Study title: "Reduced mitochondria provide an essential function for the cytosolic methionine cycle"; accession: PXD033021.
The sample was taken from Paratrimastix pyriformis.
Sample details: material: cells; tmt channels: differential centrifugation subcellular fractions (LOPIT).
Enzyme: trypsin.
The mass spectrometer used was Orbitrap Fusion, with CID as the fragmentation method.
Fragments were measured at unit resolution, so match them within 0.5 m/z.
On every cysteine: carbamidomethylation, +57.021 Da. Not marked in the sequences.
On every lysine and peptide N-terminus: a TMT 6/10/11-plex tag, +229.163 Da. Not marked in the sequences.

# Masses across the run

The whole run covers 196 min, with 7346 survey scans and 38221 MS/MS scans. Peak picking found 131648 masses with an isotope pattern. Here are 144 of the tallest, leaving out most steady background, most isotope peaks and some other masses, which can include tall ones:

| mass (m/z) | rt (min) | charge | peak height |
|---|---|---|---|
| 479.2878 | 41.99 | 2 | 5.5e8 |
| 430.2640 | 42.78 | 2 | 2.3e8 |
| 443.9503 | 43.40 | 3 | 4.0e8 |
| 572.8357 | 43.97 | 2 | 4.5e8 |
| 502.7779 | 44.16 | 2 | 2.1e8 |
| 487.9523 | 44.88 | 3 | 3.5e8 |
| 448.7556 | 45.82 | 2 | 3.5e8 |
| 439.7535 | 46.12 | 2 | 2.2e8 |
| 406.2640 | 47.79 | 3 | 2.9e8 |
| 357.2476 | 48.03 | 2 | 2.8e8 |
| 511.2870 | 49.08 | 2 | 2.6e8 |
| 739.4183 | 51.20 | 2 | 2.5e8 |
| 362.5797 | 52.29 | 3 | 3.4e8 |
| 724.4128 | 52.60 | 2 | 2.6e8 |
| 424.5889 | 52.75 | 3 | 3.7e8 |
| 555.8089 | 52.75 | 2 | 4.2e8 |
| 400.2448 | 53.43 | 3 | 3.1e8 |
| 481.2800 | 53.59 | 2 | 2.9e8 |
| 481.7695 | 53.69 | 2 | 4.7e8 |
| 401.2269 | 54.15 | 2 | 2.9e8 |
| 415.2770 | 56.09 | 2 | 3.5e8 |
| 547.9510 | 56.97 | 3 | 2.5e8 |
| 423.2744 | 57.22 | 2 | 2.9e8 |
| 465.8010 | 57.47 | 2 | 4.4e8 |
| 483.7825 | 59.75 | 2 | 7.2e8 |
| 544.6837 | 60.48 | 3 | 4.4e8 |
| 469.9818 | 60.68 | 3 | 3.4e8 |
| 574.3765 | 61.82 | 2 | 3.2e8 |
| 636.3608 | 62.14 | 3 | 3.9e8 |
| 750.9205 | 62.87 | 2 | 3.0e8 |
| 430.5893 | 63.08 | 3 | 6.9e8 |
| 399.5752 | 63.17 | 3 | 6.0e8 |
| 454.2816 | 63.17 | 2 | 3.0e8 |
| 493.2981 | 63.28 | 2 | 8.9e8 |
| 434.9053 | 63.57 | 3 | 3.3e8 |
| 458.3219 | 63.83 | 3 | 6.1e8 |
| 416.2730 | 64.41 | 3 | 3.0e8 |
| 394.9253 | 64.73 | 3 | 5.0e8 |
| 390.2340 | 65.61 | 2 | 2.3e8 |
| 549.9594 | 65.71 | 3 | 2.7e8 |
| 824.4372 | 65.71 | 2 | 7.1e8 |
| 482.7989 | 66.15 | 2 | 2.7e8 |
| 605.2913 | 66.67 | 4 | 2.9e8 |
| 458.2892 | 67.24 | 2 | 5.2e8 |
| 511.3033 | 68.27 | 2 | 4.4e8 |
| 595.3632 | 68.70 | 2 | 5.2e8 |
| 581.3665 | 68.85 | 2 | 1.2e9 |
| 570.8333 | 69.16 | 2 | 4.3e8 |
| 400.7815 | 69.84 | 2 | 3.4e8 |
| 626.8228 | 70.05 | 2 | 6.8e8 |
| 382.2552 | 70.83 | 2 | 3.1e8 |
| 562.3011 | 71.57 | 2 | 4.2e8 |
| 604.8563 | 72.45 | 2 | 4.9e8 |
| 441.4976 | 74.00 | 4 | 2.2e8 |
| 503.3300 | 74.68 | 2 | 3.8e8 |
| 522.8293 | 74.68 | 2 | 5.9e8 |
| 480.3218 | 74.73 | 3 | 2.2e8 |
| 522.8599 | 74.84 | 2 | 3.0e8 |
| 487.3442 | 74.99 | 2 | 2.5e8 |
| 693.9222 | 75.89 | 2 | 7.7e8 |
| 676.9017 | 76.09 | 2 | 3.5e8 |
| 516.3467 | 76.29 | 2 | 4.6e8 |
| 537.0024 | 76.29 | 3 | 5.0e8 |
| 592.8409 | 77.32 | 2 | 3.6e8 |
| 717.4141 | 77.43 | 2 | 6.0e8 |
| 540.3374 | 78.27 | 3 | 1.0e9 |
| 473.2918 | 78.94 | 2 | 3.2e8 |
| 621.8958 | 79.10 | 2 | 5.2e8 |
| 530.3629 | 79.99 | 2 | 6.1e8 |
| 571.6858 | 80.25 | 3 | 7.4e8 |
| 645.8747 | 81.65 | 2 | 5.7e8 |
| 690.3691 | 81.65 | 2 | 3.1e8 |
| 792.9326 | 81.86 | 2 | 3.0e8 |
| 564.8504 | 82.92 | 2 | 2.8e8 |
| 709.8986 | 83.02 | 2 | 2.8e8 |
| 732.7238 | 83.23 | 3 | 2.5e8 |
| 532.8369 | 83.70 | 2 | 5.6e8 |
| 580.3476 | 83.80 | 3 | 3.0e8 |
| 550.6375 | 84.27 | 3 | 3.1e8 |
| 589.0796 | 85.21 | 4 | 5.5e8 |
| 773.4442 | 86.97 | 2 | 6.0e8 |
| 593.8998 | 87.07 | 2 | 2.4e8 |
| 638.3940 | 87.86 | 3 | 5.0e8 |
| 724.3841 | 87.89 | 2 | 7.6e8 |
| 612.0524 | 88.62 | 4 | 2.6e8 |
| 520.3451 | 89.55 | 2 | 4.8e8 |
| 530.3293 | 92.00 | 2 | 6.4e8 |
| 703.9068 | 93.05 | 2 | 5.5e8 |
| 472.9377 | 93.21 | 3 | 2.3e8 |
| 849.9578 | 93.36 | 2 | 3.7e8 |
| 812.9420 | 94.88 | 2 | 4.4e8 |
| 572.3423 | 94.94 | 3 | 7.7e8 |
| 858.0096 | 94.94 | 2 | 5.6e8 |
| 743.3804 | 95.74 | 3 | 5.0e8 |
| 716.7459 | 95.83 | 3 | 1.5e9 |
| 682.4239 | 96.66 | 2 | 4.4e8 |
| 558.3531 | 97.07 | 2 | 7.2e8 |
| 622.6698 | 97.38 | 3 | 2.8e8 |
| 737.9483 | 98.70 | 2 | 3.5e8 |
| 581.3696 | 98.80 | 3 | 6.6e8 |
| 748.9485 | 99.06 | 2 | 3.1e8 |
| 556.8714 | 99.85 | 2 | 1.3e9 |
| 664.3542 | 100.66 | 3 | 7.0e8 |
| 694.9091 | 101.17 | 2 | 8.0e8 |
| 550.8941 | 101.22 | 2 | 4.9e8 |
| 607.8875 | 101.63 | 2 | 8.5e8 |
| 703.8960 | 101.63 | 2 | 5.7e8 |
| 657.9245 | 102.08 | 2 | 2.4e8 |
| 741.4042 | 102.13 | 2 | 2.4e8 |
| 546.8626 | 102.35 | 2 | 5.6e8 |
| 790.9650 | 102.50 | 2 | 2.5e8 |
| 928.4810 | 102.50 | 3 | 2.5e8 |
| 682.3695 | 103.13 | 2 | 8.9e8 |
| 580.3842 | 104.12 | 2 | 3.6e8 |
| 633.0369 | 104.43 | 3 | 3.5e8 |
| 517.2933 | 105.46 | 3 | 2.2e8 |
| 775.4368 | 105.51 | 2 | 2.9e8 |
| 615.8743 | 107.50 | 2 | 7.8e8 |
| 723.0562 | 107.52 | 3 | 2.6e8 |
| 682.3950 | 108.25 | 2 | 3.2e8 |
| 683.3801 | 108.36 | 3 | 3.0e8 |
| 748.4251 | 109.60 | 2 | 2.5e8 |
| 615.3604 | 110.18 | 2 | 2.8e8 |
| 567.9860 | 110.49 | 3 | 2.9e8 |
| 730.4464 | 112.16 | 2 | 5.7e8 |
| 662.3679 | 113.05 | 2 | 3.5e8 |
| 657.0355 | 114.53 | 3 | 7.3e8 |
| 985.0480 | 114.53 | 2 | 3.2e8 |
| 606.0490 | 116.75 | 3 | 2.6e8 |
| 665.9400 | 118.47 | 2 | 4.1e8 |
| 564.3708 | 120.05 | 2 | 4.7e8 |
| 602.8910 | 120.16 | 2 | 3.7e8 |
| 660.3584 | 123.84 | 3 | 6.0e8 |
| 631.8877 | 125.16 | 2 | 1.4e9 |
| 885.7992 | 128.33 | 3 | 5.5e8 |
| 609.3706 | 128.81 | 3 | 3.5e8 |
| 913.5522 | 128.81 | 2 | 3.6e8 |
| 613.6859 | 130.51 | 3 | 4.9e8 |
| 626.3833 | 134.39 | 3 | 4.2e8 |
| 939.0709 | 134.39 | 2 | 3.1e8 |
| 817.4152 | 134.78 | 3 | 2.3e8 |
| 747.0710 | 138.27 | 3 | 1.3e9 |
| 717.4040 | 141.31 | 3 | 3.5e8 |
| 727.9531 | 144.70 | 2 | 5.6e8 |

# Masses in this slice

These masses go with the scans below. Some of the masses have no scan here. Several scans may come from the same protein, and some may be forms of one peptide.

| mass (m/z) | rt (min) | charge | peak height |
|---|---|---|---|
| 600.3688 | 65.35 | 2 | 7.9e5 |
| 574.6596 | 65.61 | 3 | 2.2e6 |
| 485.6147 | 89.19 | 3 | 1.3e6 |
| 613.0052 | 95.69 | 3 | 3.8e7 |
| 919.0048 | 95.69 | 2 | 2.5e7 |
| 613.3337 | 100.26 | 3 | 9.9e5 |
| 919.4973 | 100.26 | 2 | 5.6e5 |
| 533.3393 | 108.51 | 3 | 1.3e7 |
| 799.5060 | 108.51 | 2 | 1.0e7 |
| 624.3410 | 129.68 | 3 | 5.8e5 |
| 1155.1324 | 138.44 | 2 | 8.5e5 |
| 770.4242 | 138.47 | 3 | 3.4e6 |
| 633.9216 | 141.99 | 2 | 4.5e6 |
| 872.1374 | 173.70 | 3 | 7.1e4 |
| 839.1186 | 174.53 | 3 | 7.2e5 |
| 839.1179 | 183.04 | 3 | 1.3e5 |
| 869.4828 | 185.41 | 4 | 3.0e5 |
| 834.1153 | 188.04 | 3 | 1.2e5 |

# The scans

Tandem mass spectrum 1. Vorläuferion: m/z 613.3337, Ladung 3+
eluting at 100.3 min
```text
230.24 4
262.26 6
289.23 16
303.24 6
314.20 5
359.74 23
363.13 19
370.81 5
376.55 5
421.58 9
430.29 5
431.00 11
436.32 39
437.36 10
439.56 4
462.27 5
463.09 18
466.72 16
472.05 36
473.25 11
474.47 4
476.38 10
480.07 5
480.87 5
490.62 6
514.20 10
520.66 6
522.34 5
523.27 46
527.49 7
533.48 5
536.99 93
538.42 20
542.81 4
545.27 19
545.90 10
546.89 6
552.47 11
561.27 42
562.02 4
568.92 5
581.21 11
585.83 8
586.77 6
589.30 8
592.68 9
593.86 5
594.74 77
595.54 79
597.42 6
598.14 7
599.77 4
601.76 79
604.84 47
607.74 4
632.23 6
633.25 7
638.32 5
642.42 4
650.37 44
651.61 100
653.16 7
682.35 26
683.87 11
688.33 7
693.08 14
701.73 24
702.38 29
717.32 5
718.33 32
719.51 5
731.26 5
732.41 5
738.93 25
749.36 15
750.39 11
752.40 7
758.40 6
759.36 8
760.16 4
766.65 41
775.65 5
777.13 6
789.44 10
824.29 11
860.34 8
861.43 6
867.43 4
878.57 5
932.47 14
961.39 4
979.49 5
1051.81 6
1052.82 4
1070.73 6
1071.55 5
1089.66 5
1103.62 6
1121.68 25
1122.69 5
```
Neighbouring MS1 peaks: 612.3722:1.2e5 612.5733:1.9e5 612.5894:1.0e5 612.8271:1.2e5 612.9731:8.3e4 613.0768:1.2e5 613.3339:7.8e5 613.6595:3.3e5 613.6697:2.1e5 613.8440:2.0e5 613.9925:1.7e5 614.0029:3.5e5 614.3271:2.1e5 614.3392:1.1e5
Peak annotations:
289.23,y2 +NR
436.32,y3 +F
650.37,y5 +LT
749.36,y6 +V
878.57,y7 +Q(deam)
979.49,y8 +T
758.40,b5
1089.66,b8 +TTQ(deam)
545.27,b8^2
594.74,b9^2 +V
651.61,b10^2 +L
702.38,b11^2 +T
682.35,y12-18^2
472.05,b7-18^2
693.08,b11-18^2
766.65,b12-18^2
437.36,y3 isotope
Interpretation: VQETATTQ(deam)VLTFNR
Estimated probability: 0.95
Protein: Narbonolide/10-deoxymethynolide synthase PikA1 (PAPYR_8948, A0ABQ8U9J5)

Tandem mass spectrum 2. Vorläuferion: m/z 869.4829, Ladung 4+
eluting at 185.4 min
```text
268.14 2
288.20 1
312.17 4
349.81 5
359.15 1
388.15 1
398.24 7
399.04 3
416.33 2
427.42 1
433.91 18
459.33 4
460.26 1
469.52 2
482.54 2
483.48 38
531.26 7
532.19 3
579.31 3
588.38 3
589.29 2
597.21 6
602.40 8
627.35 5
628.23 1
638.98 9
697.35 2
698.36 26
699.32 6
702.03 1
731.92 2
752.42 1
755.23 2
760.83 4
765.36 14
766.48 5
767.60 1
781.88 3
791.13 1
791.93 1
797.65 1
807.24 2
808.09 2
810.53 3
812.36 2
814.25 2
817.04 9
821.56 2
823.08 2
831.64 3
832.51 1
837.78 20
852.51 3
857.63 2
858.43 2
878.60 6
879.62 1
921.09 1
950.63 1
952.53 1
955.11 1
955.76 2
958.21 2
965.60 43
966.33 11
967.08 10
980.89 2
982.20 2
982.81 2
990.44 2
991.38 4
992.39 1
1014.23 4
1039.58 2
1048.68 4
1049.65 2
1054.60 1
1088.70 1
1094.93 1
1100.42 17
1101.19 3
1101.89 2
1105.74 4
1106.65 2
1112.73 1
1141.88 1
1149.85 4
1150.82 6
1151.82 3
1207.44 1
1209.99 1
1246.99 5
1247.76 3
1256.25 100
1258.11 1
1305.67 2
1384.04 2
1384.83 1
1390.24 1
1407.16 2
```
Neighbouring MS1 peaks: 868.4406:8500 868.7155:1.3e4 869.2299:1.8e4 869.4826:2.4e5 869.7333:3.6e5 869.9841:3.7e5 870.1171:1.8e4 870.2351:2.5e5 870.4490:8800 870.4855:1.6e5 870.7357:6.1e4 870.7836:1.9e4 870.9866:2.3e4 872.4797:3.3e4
Peak annotations:
416.33,y4
531.26,y5 +D
602.40,y6 +A
765.36,y7 +Y
878.60,y8 +L
1048.68,y10 +GL
817.04,y16^2
852.51,y17^2 +A
1014.23,y20^2 +LPL
1100.42,y22^2 +N(deam)G
1150.82,y23^2 +T
459.33,b3 +SAA
627.35,b5 +PA
698.36,b6 +A
433.91,b8^2 +PA
965.60,b9 +V
483.48,b9^2
638.98,b12^2 +PIT
460.26,b3 isotope
628.23,b5 isotope
699.32,b6 isotope
766.48,y7 isotope
879.62,y8 isotope
1049.65,y10 isotope
Interpretation: SAAPAAPAVPITN(deam)GLPLAIDAEVGGLLYADGALR
Estimated probability: 0.80
Other possibilities: other (0.20)
Protein: Narbonolide/10-deoxymethynolide synthase PikA1 (PAPYR_8948, A0ABQ8U9J5), if the peptide is right

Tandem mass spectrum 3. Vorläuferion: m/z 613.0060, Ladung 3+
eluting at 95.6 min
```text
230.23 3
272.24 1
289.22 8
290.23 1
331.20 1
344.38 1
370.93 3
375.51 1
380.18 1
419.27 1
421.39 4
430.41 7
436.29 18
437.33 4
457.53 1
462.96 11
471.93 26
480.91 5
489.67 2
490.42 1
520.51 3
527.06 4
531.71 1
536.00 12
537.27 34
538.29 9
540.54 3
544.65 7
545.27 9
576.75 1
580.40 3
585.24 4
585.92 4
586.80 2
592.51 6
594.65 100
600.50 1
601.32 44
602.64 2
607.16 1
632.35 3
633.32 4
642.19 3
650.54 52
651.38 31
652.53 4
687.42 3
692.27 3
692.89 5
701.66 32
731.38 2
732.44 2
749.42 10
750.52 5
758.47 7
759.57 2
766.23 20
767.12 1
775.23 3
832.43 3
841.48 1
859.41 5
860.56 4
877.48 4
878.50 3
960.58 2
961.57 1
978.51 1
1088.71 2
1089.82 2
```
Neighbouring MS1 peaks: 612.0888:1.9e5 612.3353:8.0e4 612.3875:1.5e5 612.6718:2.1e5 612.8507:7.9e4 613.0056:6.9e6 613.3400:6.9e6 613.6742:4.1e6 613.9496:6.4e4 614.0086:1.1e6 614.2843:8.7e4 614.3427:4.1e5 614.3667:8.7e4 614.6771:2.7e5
Against scan 1, the neutral mass is about 0.98 Da lighter. Shared peaks include that scan's b5, b8^2, b9^2, y2, y3, y5 and y6.
Peak annotations:
289.22,y2 +NR
436.29,y3 +F
537.27,y4 +T
650.54,y5 +L
749.42,y6 +V
877.48,y7 +Q
540.54,y9^2 +TT
687.42,b4
758.47,b5 +A
960.58,b7 +TT
545.27,b8^2 +Q
594.65,b9^2 +V
701.66,b11^2 +LT
632.35,y5-18
633.32,y5-17
732.44,y6-17
471.93,b7-18^2
536.00,b8-18^2
766.23,b12-18^2
437.33,y3 isotope
538.29,y4 isotope
750.52,y6 isotope
759.57,b5 isotope
878.50,y7 isotope
961.57,b7 isotope
Interpretation: VQETATTQVLTFNR
Estimated probability: 0.99
Protein: Narbonolide/10-deoxymethynolide synthase PikA1 (PAPYR_8948, A0ABQ8U9J5)

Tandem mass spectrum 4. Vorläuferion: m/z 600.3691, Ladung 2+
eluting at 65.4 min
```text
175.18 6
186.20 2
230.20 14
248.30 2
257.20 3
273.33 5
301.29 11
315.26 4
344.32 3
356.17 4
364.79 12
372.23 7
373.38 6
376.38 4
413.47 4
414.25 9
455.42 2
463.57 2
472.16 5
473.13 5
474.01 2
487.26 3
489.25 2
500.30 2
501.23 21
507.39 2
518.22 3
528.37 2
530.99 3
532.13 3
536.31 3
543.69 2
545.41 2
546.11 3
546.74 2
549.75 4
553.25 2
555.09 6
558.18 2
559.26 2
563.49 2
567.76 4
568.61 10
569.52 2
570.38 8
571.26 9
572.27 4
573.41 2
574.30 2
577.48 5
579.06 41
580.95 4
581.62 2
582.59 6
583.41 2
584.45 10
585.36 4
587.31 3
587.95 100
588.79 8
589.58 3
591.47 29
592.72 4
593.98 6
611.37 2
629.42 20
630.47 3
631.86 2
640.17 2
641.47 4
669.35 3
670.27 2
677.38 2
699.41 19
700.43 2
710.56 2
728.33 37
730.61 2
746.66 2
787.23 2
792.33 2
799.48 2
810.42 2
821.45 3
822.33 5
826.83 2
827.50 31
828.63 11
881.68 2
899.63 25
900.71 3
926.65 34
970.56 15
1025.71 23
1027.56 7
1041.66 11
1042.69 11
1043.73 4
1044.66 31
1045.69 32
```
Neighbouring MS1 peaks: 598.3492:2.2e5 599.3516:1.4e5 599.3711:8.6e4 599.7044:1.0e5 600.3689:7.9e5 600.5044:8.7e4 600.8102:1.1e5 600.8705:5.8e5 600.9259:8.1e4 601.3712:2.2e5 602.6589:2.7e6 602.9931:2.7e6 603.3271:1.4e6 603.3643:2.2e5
Peak annotations:
175.18,y1 +R
571.26,y5
699.41,y6 +Q
899.63,y8 +AE
301.29,b1 +A
372.23,b2 +A
501.23,b3 +E
629.42,b4 +Q
728.33,b5 +V
827.50,b6 +V
926.65,b7 +V
1025.71,b8 +V
257.20,y2-17
611.37,b4-18
273.33,a1
344.32,a2
591.47,prec-18^2
572.27,y5 isotope
630.47,b4 isotope
700.43,y6 isotope
900.71,y8 isotope
Interpretation: AAEQVVVVR
Estimated probability: 0.99
Protein: Narbonolide/10-deoxymethynolide synthase PikA1 (PAPYR_8948, A0ABQ8U9J5)

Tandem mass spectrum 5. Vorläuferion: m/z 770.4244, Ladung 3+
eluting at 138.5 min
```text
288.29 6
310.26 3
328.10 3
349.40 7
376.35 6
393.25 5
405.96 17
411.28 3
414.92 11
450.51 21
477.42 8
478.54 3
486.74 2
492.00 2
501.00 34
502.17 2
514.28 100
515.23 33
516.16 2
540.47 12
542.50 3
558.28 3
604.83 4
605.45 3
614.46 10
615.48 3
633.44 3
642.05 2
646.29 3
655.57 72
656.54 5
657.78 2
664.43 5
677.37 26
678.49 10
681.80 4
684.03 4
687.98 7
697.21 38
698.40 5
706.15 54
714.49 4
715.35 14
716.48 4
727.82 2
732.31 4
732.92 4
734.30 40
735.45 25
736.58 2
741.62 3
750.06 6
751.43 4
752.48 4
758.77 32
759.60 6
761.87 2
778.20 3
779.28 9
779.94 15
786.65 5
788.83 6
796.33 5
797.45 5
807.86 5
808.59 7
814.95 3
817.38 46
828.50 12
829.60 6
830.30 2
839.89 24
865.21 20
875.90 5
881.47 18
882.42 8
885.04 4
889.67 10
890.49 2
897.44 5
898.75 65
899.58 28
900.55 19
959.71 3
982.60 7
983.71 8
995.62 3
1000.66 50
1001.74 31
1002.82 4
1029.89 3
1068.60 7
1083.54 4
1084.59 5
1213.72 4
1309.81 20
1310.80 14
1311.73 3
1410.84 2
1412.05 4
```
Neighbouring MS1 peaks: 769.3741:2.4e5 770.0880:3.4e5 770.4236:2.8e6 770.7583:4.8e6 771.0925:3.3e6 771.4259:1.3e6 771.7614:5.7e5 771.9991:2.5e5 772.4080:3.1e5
Peak annotations:
288.29,y2 +IR
514.28,y4 +PE
677.37,y5 +Y
734.30,y6 +G
881.47,y7 +F
1083.54,y9 +TT
655.57,y11^2 +PE
614.46,b4
828.50,b6 +TL
414.92,b6^2
450.51,b7^2 +A
1000.66,b8 +T
501.00,b8^2
664.43,b11^2 +PET
817.38,b14^2 +TFG
898.75,b15^2 +Y
540.47,b9-18^2
706.15,y12^2 or b12-18^2
715.35,b5 or b12^2
839.89,y15-17^2 or y15-18^2
889.67,b15-18^2 or y16-17^2
1309.81,b11-18 or y11
515.23,y4 isotope
615.48,b4 isotope
678.49,y5 isotope
829.60,b6 isotope
882.42,y7 isotope
1001.74,b8 isotope
Interpretation: LATVTLATPETTFGYPEIR
Estimated probability: 0.99
Protein: Narbonolide/10-deoxymethynolide synthase PikA1 (PAPYR_8948, A0ABQ8U9J5)

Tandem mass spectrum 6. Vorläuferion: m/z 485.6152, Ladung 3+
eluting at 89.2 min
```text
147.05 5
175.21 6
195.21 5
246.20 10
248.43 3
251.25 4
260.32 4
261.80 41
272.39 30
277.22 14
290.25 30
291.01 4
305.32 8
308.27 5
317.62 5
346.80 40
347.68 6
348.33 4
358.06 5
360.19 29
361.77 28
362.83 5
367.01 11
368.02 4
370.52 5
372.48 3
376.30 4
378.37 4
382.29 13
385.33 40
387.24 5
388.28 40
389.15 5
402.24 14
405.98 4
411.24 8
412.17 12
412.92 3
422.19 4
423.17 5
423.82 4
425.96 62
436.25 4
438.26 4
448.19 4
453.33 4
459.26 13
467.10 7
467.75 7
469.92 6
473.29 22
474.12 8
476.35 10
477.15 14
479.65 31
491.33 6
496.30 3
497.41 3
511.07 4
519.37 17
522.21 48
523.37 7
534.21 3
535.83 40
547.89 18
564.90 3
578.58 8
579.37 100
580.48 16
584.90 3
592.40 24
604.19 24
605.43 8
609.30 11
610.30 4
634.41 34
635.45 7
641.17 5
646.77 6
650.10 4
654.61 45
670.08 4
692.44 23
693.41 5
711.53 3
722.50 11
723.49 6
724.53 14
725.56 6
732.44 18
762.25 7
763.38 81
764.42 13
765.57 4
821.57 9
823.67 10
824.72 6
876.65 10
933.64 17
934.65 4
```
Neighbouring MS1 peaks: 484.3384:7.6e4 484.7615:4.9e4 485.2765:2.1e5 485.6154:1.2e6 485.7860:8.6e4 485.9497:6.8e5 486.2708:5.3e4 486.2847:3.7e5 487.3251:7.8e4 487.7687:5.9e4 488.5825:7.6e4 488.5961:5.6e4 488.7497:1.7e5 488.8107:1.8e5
Peak annotations:
175.21,y1 +R
272.39,y2 +P
385.33,y3 +L
522.21,y4 +H
261.80,y4^2
579.37,y5 +G
290.25,y5^2
692.44,y6 +I
346.80,y6^2
821.57,y7 +E
411.24,y7^2
388.28,b2 +SA
634.41,b4 +VF
763.38,b5 +E
382.29,b5^2
876.65,b6 +I
933.64,b7 +G
535.83,b8^2 +H
592.40,b9^2 +L
402.24,y7-18^2
360.19,a2
459.26,a3
479.65,prec-18^3
389.15,b2 isotope
523.37,y4 isotope
580.48,y5 isotope
635.45,b4 isotope
693.41,y6 isotope
764.42,b5 isotope
934.65,b7 isotope
Interpretation: SAVFEIGHLPR
Estimated probability: 0.99
Protein: Narbonolide/10-deoxymethynolide synthase PikA1 (PAPYR_8948, A0ABQ8U9J5)

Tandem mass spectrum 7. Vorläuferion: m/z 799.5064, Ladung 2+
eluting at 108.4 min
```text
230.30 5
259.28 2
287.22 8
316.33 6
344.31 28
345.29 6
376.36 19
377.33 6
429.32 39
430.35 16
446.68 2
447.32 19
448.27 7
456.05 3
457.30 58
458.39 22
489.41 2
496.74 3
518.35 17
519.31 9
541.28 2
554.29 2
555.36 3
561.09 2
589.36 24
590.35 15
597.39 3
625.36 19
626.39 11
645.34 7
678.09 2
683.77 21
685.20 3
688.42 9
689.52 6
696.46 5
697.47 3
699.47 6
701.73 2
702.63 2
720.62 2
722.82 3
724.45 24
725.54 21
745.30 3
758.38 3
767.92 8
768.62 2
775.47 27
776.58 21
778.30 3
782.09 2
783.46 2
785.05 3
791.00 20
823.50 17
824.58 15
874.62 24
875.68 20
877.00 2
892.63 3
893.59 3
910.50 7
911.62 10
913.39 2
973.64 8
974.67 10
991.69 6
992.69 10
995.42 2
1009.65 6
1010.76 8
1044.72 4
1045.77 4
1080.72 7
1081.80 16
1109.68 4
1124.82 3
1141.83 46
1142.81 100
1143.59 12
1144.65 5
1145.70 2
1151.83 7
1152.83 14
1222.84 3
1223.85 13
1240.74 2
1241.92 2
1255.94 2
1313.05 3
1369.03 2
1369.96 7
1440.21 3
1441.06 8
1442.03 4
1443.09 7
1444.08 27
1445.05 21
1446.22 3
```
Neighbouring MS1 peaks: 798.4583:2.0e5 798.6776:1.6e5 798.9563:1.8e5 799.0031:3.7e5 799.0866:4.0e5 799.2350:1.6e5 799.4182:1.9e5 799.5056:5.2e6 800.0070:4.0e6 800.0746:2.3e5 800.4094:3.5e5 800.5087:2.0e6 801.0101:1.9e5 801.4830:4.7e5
Peak annotations:
376.36,y1 +K
447.32,y2 +A
518.35,y3 +A
589.36,y4 +A
688.42,y5 +V
775.47,y6 +S
874.62,y7 +V
973.64,y8 +V
1044.72,y9 +A
1141.83,y10 +P
287.22,b1 +G
344.31,b2 +G
457.30,b3 +L
625.36,b5 +PA
724.45,b6 +V
823.50,b7 +V
910.50,b8 +S
1009.65,b9 +V
1080.72,b10 +A
1151.83,b11 +A
1222.84,b12 +A
758.38,y6-17
892.63,b8-18
991.69,b9-18
259.28,a1
316.33,a2
429.32,a3
597.39,a5
696.46,a6
377.33,y1 isotope
448.27,y2 isotope
458.39,b3 isotope
Interpretation: GGLPAVVSVAAAK
Estimated probability: 0.99
Protein: Narbonolide/10-deoxymethynolide synthase PikA1 (PAPYR_8948, A0ABQ8U9J5)

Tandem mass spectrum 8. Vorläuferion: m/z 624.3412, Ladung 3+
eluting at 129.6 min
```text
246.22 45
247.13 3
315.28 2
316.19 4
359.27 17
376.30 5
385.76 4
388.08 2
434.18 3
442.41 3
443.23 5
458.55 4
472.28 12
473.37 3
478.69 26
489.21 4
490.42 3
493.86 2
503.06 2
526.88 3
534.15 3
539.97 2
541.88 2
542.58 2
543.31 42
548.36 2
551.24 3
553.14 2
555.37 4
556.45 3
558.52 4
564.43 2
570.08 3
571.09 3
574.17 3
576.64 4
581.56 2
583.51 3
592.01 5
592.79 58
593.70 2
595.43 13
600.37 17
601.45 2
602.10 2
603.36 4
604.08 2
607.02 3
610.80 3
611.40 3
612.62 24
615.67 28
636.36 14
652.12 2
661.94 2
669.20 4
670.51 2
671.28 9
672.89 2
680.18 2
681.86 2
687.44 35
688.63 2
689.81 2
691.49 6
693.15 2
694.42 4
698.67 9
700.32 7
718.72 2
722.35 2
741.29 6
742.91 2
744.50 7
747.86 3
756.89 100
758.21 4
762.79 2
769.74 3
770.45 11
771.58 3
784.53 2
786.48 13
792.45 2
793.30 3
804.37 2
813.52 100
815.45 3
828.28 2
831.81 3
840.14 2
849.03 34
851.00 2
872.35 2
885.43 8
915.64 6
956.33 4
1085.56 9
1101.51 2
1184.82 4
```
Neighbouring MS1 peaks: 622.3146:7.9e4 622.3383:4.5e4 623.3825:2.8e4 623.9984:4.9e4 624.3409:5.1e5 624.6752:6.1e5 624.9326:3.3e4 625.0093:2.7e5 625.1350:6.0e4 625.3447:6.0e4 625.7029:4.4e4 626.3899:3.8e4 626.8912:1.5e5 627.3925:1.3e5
Peak annotations:
246.22,y2 +AR
359.27,y3 +L
472.28,y4 +L
600.37,y5 +Q
687.44,y6 +S
786.48,y7 +V
915.64,y8 +E
493.86,y9^2 +A
671.28,b5
770.45,b6 +V
885.43,b7 +D
478.69,b8^2 +A
1085.56,b9 +E
543.31,b9^2
592.79,b10^2 +V
636.36,b11^2 +S
700.32,b12^2 +Q
756.89,b13^2 +L
813.52,b14^2 +L
849.03,b15^2 +A
473.37,y4 isotope
601.45,y5 isotope
688.63,y6 isotope
771.58,b6 isotope
Interpretation: GTPADVDAEVSQLLAR
Estimated probability: 0.99
Protein: Narbonolide/10-deoxymethynolide synthase PikA1 (PAPYR_8948, A0ABQ8U9J5)

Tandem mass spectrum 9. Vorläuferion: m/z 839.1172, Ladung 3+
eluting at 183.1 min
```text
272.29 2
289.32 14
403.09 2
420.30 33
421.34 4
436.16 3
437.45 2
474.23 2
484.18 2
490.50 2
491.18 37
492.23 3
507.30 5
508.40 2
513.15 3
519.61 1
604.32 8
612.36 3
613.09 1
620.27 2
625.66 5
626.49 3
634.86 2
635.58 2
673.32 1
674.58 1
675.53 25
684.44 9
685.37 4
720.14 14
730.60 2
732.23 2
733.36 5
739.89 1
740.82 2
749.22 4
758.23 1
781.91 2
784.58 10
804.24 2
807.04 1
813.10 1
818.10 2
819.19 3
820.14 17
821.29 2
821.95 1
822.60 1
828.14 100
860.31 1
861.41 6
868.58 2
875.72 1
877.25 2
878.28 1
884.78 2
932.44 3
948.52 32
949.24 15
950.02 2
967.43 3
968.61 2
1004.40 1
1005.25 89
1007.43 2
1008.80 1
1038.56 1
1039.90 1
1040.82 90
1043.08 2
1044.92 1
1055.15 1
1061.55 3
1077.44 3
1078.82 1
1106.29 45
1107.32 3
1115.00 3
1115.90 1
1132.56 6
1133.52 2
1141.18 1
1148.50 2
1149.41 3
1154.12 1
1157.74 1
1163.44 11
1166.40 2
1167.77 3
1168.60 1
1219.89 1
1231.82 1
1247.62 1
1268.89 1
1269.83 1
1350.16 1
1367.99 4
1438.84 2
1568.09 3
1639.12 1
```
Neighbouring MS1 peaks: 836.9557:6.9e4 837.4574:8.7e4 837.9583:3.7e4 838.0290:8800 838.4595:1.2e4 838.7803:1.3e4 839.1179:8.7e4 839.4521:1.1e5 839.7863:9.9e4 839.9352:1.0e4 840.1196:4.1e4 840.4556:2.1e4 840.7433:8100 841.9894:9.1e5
Peak annotations:
289.32,y2 +NR
436.16,y3 +M(ox)
507.30,y4 +A
749.22,y6 +EL
948.52,y8 +AQ
1077.44,y9 +E
612.36,b4
868.58,b6 +QQ
1167.77,b9 +VAE
1367.99,b11 +TV
684.44,b11^2
1438.84,b12 +A
720.14,b12^2
1568.09,b13 +E
784.58,b13^2
820.14,b14^2 +A
1005.25,b17^2 +QEL
1040.82,b18^2 +A
272.29,y2-17
730.60,y13-18^2
508.40,y4 isotope
1168.60,b9 isotope
Interpretation: LGLVQQVAETVAEAQELAM(ox)NR
Estimated probability: 0.90
Protein: Narbonolide/10-deoxymethynolide synthase PikA1 (PAPYR_8948, A0ABQ8U9J5)

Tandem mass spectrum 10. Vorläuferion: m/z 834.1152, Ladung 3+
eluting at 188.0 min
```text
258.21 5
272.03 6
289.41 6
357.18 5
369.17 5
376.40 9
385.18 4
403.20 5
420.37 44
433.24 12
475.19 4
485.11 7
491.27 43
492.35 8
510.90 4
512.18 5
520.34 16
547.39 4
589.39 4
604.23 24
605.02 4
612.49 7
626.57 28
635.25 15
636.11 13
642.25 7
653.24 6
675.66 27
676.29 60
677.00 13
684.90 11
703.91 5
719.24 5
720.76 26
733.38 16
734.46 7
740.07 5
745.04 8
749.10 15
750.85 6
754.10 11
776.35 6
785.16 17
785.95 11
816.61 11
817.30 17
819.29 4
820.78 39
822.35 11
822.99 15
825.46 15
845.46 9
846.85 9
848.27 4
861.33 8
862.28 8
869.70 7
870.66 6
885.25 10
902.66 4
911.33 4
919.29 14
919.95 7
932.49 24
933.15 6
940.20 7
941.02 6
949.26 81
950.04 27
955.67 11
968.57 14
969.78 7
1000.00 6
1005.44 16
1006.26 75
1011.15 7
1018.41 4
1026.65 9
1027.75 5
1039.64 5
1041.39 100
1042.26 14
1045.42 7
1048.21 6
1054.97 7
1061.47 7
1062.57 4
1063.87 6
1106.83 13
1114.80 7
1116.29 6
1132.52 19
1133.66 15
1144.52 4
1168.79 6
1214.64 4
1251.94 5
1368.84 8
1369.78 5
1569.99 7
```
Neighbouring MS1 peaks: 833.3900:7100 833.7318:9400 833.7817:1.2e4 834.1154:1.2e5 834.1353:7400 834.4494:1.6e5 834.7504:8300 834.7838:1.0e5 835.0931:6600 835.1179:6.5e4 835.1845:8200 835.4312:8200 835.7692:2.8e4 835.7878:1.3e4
Relative to scan 9, this peptide measures about 15.01 Da lighter. The peaks in common include scan 9's b4, b11^2 and b17^2.
Peak annotations:
420.37,y3 +MNR
491.27,y4 +A
604.23,y5 +L
733.38,y6 +E
861.33,y7 +Q
932.49,y8 +A
1061.47,y9 +E
1132.52,y10 +A
816.61,y15^2
612.49,b4
968.57,b7 +QQ(deam)V
1039.64,b8 +A
520.34,b8^2
1168.79,b9 +E
635.25,b10^2 +T
1368.84,b11 +V
684.90,b11^2
720.76,b12^2 +A
785.16,b13^2 +E
820.78,b14^2 +A
949.26,b16^2 +QE
1005.44,b17^2 +L
1041.39,b18^2 +A
1106.83,b19^2 +M
403.20,y3-17
1214.64,y11-17
626.57,b10-18^2
676.29,b11-18^2
492.35,y4 isotope
734.46,y6 isotope
1062.57,y9 isotope
1133.66,y10 isotope
1369.78,b11 isotope
Interpretation: LGLVQQ(deam)VAETVAEAQELAMNR
Estimated probability: 0.70
Other possibilities: LGLVQ(deam)QVAETVAEAQELAMNR (0.30)
Protein: Narbonolide/10-deoxymethynolide synthase PikA1 (PAPYR_8948, A0ABQ8U9J5)

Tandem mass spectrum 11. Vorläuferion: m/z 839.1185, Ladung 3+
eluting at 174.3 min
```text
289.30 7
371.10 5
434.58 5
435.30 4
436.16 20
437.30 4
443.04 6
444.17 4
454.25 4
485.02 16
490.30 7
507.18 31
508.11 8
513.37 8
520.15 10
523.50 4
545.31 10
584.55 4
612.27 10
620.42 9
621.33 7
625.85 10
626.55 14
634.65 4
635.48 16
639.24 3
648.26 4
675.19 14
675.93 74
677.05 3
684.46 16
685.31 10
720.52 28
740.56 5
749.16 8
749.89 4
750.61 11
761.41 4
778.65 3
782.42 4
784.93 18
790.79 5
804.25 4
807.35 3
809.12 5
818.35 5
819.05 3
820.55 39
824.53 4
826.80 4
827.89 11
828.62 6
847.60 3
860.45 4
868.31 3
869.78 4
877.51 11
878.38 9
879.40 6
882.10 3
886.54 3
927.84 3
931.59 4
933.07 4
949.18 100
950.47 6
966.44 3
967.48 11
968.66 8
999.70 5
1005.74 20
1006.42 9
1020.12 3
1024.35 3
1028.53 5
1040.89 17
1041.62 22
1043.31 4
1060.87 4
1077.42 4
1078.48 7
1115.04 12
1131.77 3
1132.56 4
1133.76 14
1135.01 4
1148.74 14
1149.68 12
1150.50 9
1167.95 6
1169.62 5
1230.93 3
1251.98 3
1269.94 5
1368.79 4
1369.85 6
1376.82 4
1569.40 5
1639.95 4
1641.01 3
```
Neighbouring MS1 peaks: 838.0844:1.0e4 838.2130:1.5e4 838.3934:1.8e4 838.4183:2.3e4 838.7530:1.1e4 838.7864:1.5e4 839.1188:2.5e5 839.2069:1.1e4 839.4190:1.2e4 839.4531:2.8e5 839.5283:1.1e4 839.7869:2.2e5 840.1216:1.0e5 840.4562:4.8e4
Same precursor as scan 9, but 9 min earlier. The peaks in common include scan 9's b4, b11^2, b13^2, b18^2, y2, y3, y4 and y9.
Peak annotations:
289.30,y2 +NR
436.16,y3 +M(ox)
507.18,y4 +A
620.42,y5 +L
877.51,y7 +QE
1077.42,y9 +EA
1148.74,y10 +A
824.53,y15^2
513.37,b3 +LGL
612.27,b4 +V
740.56,b5 +Q
967.48,b7 +QV
684.46,b11^2
784.93,b13^2 +AE
1040.89,b18^2
625.85,b10-18^2
675.19,y12^2 or b11-18^2
437.30,y3 isotope
508.11,y4 isotope
968.66,b7 isotope
Interpretation: LGLVQQVAETVAEAQELAM(ox)NR
Estimated probability: 0.99
Protein: Narbonolide/10-deoxymethynolide synthase PikA1 (PAPYR_8948, A0ABQ8U9J5)

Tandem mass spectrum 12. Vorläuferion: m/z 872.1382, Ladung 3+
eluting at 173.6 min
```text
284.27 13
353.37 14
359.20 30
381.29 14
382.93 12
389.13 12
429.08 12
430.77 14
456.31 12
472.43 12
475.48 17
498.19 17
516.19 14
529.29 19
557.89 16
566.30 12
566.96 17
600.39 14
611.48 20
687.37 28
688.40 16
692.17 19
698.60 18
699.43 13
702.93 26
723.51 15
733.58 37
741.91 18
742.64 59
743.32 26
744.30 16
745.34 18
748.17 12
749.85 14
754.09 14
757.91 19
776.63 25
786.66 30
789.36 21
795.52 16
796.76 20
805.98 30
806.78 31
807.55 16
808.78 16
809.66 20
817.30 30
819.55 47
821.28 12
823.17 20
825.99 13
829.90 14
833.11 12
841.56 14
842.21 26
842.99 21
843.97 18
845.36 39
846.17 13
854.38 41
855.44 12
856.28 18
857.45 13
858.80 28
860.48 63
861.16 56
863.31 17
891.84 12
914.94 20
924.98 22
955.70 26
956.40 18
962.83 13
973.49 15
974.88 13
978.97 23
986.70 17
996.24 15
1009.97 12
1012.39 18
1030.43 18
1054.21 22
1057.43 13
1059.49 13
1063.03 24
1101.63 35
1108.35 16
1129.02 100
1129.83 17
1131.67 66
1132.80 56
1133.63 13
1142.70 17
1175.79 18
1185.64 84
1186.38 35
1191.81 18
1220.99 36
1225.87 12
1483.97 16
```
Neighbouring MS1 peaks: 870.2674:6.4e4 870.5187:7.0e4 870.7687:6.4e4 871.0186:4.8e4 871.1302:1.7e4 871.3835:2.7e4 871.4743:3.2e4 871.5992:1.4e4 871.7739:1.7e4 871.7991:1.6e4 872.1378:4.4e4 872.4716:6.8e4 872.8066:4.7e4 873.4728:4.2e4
Against scan 8, the neutral mass is about 743.39 Da heavier. The peaks in common include that scan's y3, y4, y5 and y6. Moved by the same mass, divided by the ion's charge: that scan's b9^2 to 914.94 (b16^2 here), b13^2 to 1129.02 (b20^2 here), b15^2 to 1220.99 (b22^2 here).
Peak annotations:
359.20,y3 +LAR
472.43,y4 +L
600.39,y5 +Q
687.37,y6 +S
986.70,y9 +AEV
1101.63,y10 +D
742.64,y14^2
1108.35,y21^2
860.48,b6
973.49,b7 +L
1131.67,b9 +GT
914.94,b16^2
1129.02,b20^2
1220.99,b22^2 +LA
841.56,b15-18^2
688.40,y6 isotope
1132.80,b9 isotope
Interpretation: GLVDM(ox)VLGTPADVDAEVSQLLAR
Estimated probability: 0.99
Protein: Narbonolide/10-deoxymethynolide synthase PikA1 (PAPYR_8948, A0ABQ8U9J5)

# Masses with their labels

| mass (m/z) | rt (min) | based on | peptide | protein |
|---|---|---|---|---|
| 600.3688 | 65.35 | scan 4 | AAEQVVVVR | Narbonolide/10-deoxymethynolide synthase PikA1 (A0ABQ8U9J5) |
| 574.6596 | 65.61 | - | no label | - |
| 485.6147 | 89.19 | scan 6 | SAVFEIGHLPR | Narbonolide/10-deoxymethynolide synthase PikA1 (A0ABQ8U9J5) |
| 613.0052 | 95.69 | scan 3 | VQETATTQVLTFNR | Narbonolide/10-deoxymethynolide synthase PikA1 (A0ABQ8U9J5) |
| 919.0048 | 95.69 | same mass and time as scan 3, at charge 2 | VQETATTQVLTFNR | Narbonolide/10-deoxymethynolide synthase PikA1 (A0ABQ8U9J5) |
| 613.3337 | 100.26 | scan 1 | VQETATTQ(deam)VLTFNR | Narbonolide/10-deoxymethynolide synthase PikA1 (A0ABQ8U9J5) |
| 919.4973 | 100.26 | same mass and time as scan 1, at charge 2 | VQETATTQ(deam)VLTFNR | Narbonolide/10-deoxymethynolide synthase PikA1 (A0ABQ8U9J5) |
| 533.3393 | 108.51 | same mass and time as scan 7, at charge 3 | GGLPAVVSVAAAK | Narbonolide/10-deoxymethynolide synthase PikA1 (A0ABQ8U9J5) |
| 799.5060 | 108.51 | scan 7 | GGLPAVVSVAAAK | Narbonolide/10-deoxymethynolide synthase PikA1 (A0ABQ8U9J5) |
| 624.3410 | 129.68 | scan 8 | GTPADVDAEVSQLLAR | Narbonolide/10-deoxymethynolide synthase PikA1 (A0ABQ8U9J5) |
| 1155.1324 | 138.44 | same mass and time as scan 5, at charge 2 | LATVTLATPETTFGYPEIR | Narbonolide/10-deoxymethynolide synthase PikA1 (A0ABQ8U9J5) |
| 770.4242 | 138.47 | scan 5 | LATVTLATPETTFGYPEIR | Narbonolide/10-deoxymethynolide synthase PikA1 (A0ABQ8U9J5) |
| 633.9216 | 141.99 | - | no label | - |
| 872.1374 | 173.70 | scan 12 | GLVDM(ox)VLGTPADVDAEVSQLLAR | Narbonolide/10-deoxymethynolide synthase PikA1 (A0ABQ8U9J5) |
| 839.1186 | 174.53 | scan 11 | LGLVQQVAETVAEAQELAM(ox)NR | Narbonolide/10-deoxymethynolide synthase PikA1 (A0ABQ8U9J5) |
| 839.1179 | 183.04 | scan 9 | LGLVQQVAETVAEAQELAM(ox)NR | Narbonolide/10-deoxymethynolide synthase PikA1 (A0ABQ8U9J5) |
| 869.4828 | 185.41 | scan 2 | SAAPAAPAVPITN(deam)GLPLAIDAEVGGLLYADGALR (uncertain) | Narbonolide/10-deoxymethynolide synthase PikA1 (A0ABQ8U9J5), if the peptide is right |
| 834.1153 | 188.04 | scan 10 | LGLVQQ(deam)VAETVAEAQELAMNR (site uncertain) | Narbonolide/10-deoxymethynolide synthase PikA1 (A0ABQ8U9J5) |

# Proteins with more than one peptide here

- Scans 1, 3, 4, 5, 6, 7, 8, 9, 10, 11 and 12: 8 peptides of Narbonolide/10-deoxymethynolide synthase PikA1 (PAPYR_8948, A0ABQ8U9J5). These scans cover residues 6125-6133, 6168-6181, 6271-6289, 6291-6303, 6329-6351, 6524-6534 and 6573-6593 of its 17079 residues. Scan 2 may belong here too.